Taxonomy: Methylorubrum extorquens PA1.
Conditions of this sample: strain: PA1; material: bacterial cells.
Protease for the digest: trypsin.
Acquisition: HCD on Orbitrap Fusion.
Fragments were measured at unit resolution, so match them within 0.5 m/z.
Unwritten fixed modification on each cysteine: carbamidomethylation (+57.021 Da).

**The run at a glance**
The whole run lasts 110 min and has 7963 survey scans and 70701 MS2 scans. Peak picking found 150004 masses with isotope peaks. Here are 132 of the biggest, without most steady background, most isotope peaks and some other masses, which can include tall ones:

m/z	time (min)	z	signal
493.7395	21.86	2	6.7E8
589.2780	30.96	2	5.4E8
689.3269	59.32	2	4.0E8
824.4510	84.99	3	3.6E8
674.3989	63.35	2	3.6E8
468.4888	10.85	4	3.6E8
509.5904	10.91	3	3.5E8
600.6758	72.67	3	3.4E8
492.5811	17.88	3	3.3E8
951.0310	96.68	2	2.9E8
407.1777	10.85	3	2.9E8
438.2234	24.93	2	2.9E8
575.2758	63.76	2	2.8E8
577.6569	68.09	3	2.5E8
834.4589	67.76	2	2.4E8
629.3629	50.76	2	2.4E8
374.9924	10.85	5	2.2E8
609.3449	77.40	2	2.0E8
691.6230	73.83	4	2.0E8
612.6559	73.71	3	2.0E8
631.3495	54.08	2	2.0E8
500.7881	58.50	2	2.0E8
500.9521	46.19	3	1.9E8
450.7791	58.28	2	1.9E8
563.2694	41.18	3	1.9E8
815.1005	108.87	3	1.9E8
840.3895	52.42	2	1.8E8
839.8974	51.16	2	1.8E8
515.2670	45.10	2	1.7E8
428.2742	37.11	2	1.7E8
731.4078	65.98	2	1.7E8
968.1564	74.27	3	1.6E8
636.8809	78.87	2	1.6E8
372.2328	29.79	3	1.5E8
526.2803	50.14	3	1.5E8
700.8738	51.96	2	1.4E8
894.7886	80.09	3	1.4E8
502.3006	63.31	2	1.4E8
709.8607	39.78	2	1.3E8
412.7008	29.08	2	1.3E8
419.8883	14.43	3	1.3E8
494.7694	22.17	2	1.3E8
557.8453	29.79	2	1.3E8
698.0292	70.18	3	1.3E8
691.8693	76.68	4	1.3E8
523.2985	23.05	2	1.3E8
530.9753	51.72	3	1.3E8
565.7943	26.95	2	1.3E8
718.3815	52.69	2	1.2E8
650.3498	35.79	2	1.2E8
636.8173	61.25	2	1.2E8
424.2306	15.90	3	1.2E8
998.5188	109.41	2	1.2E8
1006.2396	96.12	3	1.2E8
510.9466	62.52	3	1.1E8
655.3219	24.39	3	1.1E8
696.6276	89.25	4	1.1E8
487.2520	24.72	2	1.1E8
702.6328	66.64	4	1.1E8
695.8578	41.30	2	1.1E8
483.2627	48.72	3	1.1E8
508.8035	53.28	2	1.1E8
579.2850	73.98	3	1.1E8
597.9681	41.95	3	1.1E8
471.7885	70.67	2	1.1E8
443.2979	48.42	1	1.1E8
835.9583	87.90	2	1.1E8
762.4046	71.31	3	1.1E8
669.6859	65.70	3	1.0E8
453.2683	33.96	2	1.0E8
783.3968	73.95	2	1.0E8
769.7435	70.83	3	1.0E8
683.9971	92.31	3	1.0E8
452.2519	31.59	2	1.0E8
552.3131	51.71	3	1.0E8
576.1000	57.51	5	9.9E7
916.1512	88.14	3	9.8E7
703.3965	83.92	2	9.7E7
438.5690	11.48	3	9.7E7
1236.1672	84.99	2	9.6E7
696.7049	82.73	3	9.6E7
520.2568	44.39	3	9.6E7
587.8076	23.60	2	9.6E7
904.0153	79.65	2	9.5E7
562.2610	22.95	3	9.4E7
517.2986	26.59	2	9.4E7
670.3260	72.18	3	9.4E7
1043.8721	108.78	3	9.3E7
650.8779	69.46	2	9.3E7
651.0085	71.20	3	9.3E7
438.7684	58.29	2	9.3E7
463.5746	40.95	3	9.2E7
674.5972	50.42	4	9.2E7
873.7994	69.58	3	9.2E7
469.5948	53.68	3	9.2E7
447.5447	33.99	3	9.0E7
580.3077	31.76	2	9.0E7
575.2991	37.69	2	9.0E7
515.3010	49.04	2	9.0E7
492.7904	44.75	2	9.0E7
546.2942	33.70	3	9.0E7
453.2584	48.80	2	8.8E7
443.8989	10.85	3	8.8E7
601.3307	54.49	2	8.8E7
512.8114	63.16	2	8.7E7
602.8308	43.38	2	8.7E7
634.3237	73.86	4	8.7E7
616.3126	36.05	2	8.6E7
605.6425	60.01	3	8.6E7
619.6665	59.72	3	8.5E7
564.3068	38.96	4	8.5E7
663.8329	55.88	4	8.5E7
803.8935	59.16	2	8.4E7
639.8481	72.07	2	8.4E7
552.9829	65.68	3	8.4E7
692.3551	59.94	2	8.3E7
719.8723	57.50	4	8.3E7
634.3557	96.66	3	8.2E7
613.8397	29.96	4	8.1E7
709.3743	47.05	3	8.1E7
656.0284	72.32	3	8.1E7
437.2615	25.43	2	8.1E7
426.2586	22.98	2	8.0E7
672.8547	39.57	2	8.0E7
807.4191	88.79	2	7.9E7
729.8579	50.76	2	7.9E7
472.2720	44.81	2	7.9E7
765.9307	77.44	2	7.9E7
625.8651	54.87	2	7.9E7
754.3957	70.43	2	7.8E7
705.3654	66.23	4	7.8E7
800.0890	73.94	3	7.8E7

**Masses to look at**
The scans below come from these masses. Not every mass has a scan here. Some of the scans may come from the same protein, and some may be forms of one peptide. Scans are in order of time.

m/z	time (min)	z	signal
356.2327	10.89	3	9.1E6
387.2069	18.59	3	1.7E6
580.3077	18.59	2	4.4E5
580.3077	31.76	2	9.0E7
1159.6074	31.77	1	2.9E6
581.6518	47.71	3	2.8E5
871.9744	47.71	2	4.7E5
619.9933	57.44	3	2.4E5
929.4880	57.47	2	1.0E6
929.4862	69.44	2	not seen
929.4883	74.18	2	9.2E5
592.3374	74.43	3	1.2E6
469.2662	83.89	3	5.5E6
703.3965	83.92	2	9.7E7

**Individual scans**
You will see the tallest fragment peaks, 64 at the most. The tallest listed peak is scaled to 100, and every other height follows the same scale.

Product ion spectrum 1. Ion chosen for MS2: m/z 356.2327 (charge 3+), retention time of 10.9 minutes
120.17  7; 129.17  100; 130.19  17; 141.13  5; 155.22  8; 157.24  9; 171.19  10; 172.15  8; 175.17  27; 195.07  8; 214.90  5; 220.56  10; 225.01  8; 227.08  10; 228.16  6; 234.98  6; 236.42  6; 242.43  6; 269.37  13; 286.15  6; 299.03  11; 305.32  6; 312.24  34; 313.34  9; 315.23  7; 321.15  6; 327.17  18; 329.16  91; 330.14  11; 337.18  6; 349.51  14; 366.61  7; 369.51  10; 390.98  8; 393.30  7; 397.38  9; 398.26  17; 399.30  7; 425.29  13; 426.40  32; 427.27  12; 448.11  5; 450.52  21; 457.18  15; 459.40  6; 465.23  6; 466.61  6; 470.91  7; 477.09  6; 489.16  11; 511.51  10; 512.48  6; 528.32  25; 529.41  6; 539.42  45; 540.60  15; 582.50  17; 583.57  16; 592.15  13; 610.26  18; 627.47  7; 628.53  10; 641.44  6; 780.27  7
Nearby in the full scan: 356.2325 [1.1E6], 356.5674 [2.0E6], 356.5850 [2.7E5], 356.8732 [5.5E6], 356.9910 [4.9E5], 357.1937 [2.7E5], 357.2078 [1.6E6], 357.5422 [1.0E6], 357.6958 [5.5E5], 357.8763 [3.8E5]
Labelled peaks: a1 = 129.17, y1 = 175.17, y3-NH3 or y6-H2O²⁺ = 312.24, y6²⁺ = 321.15, b3 = 327.17, y3 = 329.16, a4 = 398.26, b4 = 426.40, b4+i = 427.27, y4 = 457.18, y5 = 528.32, y5+i = 529.41, b5 = 539.42, b5+i = 540.60, b6 = 610.26, y6 = 641.44
Best hit: RAVVLAKPGR, almost certain, 99%
Protein: Cyclic nucleotide-binding domain-containing protein (eshA, A0A1P8QJB3, Methylorubrum extorquens)

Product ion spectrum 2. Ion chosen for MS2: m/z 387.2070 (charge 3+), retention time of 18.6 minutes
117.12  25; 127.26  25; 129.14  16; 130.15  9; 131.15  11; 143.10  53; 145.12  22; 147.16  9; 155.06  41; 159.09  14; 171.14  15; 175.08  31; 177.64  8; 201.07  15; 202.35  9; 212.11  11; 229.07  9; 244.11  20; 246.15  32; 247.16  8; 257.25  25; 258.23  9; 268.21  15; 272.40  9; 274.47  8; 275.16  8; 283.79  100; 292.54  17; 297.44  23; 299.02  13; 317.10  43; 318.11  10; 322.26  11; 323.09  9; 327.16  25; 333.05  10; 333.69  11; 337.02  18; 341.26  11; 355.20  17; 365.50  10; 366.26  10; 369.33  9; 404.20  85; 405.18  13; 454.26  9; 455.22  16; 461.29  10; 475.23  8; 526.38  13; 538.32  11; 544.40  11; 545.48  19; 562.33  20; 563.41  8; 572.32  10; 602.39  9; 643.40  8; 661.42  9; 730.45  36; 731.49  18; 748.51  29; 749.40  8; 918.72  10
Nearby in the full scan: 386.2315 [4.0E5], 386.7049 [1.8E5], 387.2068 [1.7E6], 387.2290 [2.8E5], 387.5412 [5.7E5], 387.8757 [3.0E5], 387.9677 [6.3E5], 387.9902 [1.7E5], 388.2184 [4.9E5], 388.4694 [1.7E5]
Labelled peaks: a2 = 117.12, b2 = 145.12, y1 = 175.08, y2 = 246.15, y3 = 317.10, y4 = 404.20, y4+i = 405.18, y5 = 475.23, y6 = 562.33, y6+i = 563.41, y7 = 661.42, y8 = 748.51, y8+i = 749.40
Best hit: SGPGLSVSASAAR, almost certain, 99%
Protein: Cyclic nucleotide-binding domain-containing protein (eshA, A0A1P8QJB3, Methylorubrum extorquens)

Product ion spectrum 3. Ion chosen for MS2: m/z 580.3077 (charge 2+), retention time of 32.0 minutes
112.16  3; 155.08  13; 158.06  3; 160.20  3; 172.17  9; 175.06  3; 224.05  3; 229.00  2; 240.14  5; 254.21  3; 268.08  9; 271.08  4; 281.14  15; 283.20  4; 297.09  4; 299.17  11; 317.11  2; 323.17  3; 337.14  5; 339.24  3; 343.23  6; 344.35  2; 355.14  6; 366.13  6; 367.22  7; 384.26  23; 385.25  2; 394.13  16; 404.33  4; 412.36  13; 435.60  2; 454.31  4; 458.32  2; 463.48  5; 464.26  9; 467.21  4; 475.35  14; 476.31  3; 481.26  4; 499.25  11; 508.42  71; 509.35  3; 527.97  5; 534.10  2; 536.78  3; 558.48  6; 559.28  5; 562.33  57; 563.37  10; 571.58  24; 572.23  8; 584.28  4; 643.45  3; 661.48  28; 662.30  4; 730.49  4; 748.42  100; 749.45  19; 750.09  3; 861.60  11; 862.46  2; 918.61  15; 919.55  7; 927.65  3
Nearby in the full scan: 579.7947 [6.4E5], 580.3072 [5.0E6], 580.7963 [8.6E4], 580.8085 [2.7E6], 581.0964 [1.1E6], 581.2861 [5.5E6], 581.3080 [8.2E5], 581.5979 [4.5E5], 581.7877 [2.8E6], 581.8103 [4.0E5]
The same neutral mass as scan 2, in a different charge state, but 13 min later. The peaks in common include that scan's y1, y4, y5, y6, y7 and y8.
Labelled peaks: y1 = 175.06, b4-H2O = 281.14, b4 = 299.17, a5 = 384.26, y4 = 404.33, b5 = 412.36, y5-NH3 = 458.32, y5 = 475.35, y5+i = 476.31, b6-H2O = 481.26, b6 = 499.25, y11²⁺ = 508.42, y6 = 562.33, y6+i = 563.37, prec-H2O²⁺ = 571.58, y7-H2O = 643.45, y7 = 661.48, y7+i = 662.30, y8-H2O = 730.49, y8 = 748.42, y8+i = 749.45, y9 = 861.60, y9+i = 862.46, y10 = 918.61, y10+i = 919.55
Best hit: SGPGLSVSASAAR, almost certain, 99%
Protein: Cyclic nucleotide-binding domain-containing protein (eshA, A0A1P8QJB3, Methylorubrum extorquens)

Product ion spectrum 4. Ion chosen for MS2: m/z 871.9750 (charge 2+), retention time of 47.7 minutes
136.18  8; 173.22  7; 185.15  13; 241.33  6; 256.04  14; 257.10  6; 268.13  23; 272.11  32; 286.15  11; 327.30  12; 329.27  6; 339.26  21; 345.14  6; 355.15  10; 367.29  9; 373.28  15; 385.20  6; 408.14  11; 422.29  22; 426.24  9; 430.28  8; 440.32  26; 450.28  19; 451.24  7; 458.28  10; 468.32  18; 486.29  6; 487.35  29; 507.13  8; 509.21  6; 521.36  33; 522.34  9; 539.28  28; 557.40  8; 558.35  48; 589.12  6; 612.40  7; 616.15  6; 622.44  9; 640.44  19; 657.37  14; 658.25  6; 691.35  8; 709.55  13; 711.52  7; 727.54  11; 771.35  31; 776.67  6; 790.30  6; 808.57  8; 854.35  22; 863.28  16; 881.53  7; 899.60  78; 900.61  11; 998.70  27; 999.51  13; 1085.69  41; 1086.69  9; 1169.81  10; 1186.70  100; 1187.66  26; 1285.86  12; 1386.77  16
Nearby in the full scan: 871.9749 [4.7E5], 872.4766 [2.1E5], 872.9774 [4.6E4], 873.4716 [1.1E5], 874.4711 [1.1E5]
Labelled peaks: b2 = 185.15, b3-H2O = 268.13, y2 = 272.11, b3 = 286.15, a4 = 329.27, b4-H2O = 339.26, y3 = 373.28, a5 = 430.28, b5-H2O = 440.32, y8²⁺ = 450.28, b5 = 458.28, y4 = 487.35, b6-H2O = 539.28, b6 = 557.40, y5 = 558.35, b7-H2O or y6-NH3 = 640.44, y6 = 657.37, y6+i = 658.25, b8-H2O = 727.54, y7 = 771.35, prec-H2O²⁺ = 863.28, y8-H2O = 881.53, y8 = 899.60, y8+i = 900.61, y9 = 998.70, y9+i = 999.51, y10 = 1085.69, y11 = 1186.70, y11+i = 1187.66, y12 = 1285.86, y13 = 1386.77
Best hit: LATATVTSVQNVANTPR, almost certain, 99%
Protein: Cyclic nucleotide-binding domain-containing protein (eshA, A0A1P8QJB3, Methylorubrum extorquens)

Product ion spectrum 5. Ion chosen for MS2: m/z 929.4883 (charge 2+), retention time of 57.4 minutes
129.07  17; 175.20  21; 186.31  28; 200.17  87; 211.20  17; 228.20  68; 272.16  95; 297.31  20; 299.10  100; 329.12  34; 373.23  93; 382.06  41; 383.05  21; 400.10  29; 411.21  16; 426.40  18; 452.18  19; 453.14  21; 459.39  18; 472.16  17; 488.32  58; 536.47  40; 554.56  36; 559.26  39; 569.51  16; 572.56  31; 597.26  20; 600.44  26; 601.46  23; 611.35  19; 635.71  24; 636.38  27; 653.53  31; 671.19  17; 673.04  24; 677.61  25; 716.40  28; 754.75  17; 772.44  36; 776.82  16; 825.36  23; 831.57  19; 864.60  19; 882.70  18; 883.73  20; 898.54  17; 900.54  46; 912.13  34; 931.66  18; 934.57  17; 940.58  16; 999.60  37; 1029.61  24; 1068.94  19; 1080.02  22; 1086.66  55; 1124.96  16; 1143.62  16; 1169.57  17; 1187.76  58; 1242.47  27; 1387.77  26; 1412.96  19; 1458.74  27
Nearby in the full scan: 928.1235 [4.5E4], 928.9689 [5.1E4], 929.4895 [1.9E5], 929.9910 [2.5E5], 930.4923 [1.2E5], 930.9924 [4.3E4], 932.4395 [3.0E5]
Labelled peaks: y1 = 175.20, a2 = 200.17, b2-NH3 = 211.20, b2 = 228.20, y2 = 272.16, b3 = 299.10, y3 = 373.23, y4 = 488.32, y5 = 559.26, b6 = 572.56, y7 or b8 = 772.44, y8 = 900.54, b10-H2O = 940.58, y9 = 999.60, y10 = 1086.66, y11 = 1187.76, y13 = 1387.77, y14 = 1458.74
Best hit: NLATATVTSVQNVAN[+0.9840]TPR, almost certain, 99%
Protein: Cyclic nucleotide-binding domain-containing protein (eshA, A0A1P8QJB3, Methylorubrum extorquens)

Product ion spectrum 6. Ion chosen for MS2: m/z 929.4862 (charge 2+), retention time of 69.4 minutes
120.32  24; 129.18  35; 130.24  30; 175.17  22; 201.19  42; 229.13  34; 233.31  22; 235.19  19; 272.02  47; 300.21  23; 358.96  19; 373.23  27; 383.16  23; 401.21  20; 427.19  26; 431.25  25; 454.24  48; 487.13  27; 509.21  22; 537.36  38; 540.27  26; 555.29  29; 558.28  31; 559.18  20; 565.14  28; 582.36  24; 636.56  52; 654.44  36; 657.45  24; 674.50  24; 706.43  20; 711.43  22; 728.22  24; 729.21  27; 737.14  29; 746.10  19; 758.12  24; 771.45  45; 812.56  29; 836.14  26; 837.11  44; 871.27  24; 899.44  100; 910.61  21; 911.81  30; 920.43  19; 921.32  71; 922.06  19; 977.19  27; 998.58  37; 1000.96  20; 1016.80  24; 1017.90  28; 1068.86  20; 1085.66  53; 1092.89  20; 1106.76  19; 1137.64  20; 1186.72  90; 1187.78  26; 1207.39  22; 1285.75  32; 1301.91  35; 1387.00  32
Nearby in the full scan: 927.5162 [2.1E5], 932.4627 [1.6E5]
Compared with scan 4, this peptide measures about 115.02 Da heavier. Shared peaks include scan 4's y6, y7, y8, y9, y10, y11, y12 and y13. Moved by the same mass: that scan's b2 to 300.21 (b3 here), b3 to 401.21 (b4 here).
Labelled peaks: y1 = 175.17, a2 = 201.19, b2 = 229.13, y2 or a3 = 272.02, b3 = 300.21, y3 = 373.23, b4-H2O = 383.16, b4 = 401.21, b5-H2O = 454.24, y4 = 487.13, y5-H2O = 540.27, b6-H2O = 555.29, y5 = 558.28, b7-H2O = 654.44, y6 = 657.45, y7 = 771.45, y8 = 899.44, prec-H2O²⁺ = 920.43, prec-NH3²⁺ = 921.32, y9 = 998.58, y10 = 1085.66, y11 = 1186.72, y11+i = 1187.78, y12 = 1285.75, y13 = 1387.00
Best hit: N[+0.9840]LATATVTSVQNVANTPR, almost certain, 99%
Protein: Cyclic nucleotide-binding domain-containing protein (eshA, A0A1P8QJB3, Methylorubrum extorquens)

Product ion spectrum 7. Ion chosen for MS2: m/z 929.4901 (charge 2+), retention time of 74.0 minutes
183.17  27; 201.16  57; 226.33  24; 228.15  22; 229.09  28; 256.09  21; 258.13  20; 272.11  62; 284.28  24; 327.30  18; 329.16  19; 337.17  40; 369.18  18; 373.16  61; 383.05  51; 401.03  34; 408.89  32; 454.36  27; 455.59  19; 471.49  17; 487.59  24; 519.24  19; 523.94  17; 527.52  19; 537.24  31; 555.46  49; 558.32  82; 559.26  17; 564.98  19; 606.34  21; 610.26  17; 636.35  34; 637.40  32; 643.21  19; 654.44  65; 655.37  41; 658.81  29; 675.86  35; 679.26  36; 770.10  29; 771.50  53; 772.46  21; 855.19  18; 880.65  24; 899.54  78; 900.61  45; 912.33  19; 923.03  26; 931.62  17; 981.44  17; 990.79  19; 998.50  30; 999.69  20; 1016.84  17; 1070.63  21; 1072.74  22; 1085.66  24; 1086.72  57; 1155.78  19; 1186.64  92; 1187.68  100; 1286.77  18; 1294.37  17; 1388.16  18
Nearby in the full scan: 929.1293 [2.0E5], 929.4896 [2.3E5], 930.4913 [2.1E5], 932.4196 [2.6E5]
The same precursor as scan 6, but 5 min later. Shared peaks include that scan's b4, y3, y5, y7, y8, y9, y10 and y11.
Labelled peaks: a2 = 201.16, b2 = 229.09, y2 or a3 = 272.11, y3 = 373.16, b4-H2O = 383.05, b4 = 401.03, b5-H2O = 454.36, y5 = 558.32, y5+i = 559.26, b7-H2O = 654.44, y7 = 771.50, y7+i = 772.46, y8 = 899.54, y8+i = 900.61, y9-NH3 = 981.44, y9 = 998.50, y9+i = 999.69, b11-NH3 = 1070.63, y10 = 1085.66, y11 = 1186.64
Best hit: N[+0.9840]LATATVTSVQNVANTPR, more likely than not, 80% / NLATATVTSVQ[+0.9840]NVANTPR, less likely, 5%
The peaks do not settle the modification site.
Protein: Cyclic nucleotide-binding domain-containing protein (eshA, A0A1P8QJB3, Methylorubrum extorquens)

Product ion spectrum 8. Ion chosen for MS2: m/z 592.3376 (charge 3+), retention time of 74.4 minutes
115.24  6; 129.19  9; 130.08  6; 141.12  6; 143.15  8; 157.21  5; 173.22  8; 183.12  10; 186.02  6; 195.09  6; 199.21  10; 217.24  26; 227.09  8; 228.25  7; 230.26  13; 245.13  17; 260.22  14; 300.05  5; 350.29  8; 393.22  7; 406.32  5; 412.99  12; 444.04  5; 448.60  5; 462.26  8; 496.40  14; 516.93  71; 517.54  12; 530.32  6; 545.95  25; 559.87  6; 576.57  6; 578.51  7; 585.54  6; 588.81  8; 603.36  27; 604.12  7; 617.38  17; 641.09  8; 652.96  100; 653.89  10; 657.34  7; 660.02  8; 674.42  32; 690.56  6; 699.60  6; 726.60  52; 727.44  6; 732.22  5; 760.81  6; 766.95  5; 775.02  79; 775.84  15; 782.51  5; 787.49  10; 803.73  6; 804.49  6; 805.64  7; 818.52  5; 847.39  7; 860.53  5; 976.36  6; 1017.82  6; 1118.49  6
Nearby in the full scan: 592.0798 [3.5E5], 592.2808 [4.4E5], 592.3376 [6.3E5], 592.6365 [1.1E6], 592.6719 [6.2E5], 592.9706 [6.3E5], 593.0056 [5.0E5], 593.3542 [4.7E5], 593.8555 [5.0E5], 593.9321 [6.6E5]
Labelled peaks: y1-H2O = 157.21, a2 = 199.21, b2 = 227.09, y9²⁺ = 496.40, y14³⁺ = 516.93, y10²⁺ = 545.95, y11²⁺ = 603.36, y12²⁺ = 652.96, y13²⁺ = 726.60, y14²⁺ = 775.02
Best hit: LLPFVDVAGGVYRVNR, highly likely, 90%
Protein: Cyclic nucleotide-binding domain-containing protein (eshA, A0A1P8QJB3, Methylorubrum extorquens)

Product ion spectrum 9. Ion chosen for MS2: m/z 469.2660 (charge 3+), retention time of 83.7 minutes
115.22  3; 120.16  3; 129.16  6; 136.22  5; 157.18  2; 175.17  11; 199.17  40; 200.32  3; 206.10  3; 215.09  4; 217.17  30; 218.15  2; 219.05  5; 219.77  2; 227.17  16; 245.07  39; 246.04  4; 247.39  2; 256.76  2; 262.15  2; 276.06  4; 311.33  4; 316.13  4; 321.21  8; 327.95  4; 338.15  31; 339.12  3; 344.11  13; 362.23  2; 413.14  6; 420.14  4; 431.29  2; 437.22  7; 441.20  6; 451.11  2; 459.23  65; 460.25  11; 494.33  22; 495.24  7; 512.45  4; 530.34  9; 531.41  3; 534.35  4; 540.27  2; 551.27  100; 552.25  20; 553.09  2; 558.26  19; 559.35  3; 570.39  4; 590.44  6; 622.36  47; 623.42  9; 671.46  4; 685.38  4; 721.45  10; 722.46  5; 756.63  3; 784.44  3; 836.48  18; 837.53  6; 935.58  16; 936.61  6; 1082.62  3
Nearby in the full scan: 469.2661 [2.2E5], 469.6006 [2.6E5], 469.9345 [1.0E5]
Labelled peaks: imm F = 120.16, imm Y = 136.22, y1-H2O = 157.18, y1 = 175.17, a2 = 199.17, b2 = 227.17, y2-NH3 = 321.21, y2 = 338.15, y3 = 437.22, y4 = 494.33, y4+i = 495.24, y5 = 551.27, y5+i = 552.25, b5 = 570.39, y11²⁺ = 590.44, y6 = 622.36, y6+i = 623.42, b6 = 685.38, y7 = 721.45, y7+i = 722.46, b7 = 784.44, y8 = 836.48, y9 = 935.58, y9+i = 936.61, y10 = 1082.62
Best hit: LLPFVDVAGGVYR, almost certain, 99%
Protein: Cyclic nucleotide-binding domain-containing protein (eshA, A0A1P8QJB3, Methylorubrum extorquens)

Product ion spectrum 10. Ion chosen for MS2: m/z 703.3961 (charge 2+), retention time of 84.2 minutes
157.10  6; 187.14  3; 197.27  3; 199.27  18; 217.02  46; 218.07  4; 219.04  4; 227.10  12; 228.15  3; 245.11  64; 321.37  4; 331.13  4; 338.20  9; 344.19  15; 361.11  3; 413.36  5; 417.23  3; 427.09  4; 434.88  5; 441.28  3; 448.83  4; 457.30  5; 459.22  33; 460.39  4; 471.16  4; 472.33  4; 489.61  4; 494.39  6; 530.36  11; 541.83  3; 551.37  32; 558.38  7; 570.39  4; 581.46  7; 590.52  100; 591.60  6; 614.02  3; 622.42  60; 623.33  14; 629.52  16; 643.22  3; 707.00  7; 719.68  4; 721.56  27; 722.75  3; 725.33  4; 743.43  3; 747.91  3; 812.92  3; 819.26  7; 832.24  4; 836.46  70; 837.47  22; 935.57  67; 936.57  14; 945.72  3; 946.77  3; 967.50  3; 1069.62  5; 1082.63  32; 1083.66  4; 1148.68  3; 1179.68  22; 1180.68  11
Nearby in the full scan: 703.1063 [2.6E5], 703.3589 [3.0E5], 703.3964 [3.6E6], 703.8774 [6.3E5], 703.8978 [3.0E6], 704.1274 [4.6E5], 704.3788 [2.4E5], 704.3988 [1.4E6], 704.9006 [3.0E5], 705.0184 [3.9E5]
The same neutral mass as scan 9, at another charge and at about the same time. The peaks in common include scan 9's y4, y5, y6, y7, y8, y9, y10 and y11²⁺.
Labelled peaks: y1-H2O = 157.10, a2 = 199.27, b2 = 227.10, y2 = 338.20, y4 = 494.39, y10²⁺ = 541.83, y5 = 551.37, b5 = 570.39, y11²⁺ = 590.52, y6 = 622.42, y6+i = 623.33, y7 = 721.56, y7+i = 722.75, y8 = 836.46, y8+i = 837.47, y9 = 935.57, y9+i = 936.57, y10 = 1082.63, y10+i = 1083.66, y11 = 1179.68, y11+i = 1180.68
Best hit: LLPFVDVAGGVYR, almost certain, 99%
Protein: Cyclic nucleotide-binding domain-containing protein (eshA, A0A1P8QJB3, Methylorubrum extorquens)

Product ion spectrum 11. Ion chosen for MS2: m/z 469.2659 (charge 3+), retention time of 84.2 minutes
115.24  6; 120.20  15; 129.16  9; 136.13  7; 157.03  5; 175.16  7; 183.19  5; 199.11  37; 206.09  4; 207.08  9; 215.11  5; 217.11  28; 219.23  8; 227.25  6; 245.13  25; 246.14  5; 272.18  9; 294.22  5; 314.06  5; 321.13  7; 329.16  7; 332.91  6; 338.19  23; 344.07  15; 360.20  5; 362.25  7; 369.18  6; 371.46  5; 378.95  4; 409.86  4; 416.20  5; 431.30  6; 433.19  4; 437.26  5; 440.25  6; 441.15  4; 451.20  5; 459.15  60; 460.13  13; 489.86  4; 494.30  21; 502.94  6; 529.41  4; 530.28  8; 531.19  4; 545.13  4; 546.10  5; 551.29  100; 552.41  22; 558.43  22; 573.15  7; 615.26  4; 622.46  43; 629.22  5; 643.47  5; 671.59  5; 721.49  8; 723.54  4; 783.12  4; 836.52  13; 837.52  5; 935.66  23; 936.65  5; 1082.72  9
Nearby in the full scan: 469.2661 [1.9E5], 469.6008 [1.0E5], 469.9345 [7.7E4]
The same precursor as scan 9 and at about the same time. The peaks in common include scan 9's y3, y4, y5, y6, y7, y8, y9 and y10.
Labelled peaks: imm F = 120.20, imm Y = 136.13, y1 = 175.16, a2 = 199.11, y3²⁺ = 219.23, b2 = 227.25, y2 = 338.19, y3 = 437.26, y4 = 494.30, y5 = 551.29, y6 = 622.46, y7 = 721.49, y8 = 836.52, y8+i = 837.52, y9 = 935.66, y9+i = 936.65, y10 = 1082.72
Best hit: LLPFVDVAGGVYR, almost certain, 99%
Protein: Cyclic nucleotide-binding domain-containing protein (eshA, A0A1P8QJB3, Methylorubrum extorquens)

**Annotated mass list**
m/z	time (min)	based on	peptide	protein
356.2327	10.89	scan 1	RAVVLAKPGR	eshA
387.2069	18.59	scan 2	SGPGLSVSASAAR	eshA
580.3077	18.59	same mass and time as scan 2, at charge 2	SGPGLSVSASAAR	eshA
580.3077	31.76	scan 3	SGPGLSVSASAAR	eshA
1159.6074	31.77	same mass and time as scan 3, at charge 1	SGPGLSVSASAAR	eshA
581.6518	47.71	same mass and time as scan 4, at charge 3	LATATVTSVQNVANTPR	eshA
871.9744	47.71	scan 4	LATATVTSVQNVANTPR	eshA
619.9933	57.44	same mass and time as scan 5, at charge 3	NLATATVTSVQNVAN[+0.9840]TPR	eshA
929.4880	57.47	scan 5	NLATATVTSVQNVAN[+0.9840]TPR	eshA
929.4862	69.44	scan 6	N[+0.9840]LATATVTSVQNVANTPR	eshA
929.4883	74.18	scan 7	N[+0.9840]LATATVTSVQNVANTPR (site uncertain)	eshA
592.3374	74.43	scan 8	LLPFVDVAGGVYRVNR	eshA
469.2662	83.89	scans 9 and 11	LLPFVDVAGGVYR	eshA
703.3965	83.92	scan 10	LLPFVDVAGGVYR	eshA

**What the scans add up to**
- Scans 1, 2, 3, 4, 5, 6, 7, 8, 9, 10 and 11: 6 peptides of Cyclic nucleotide-binding domain-containing protein (eshA, A0A1P8QJB3, Methylorubrum extorquens). These scans cover residues 2-32 and 37-62 of its 463 residues.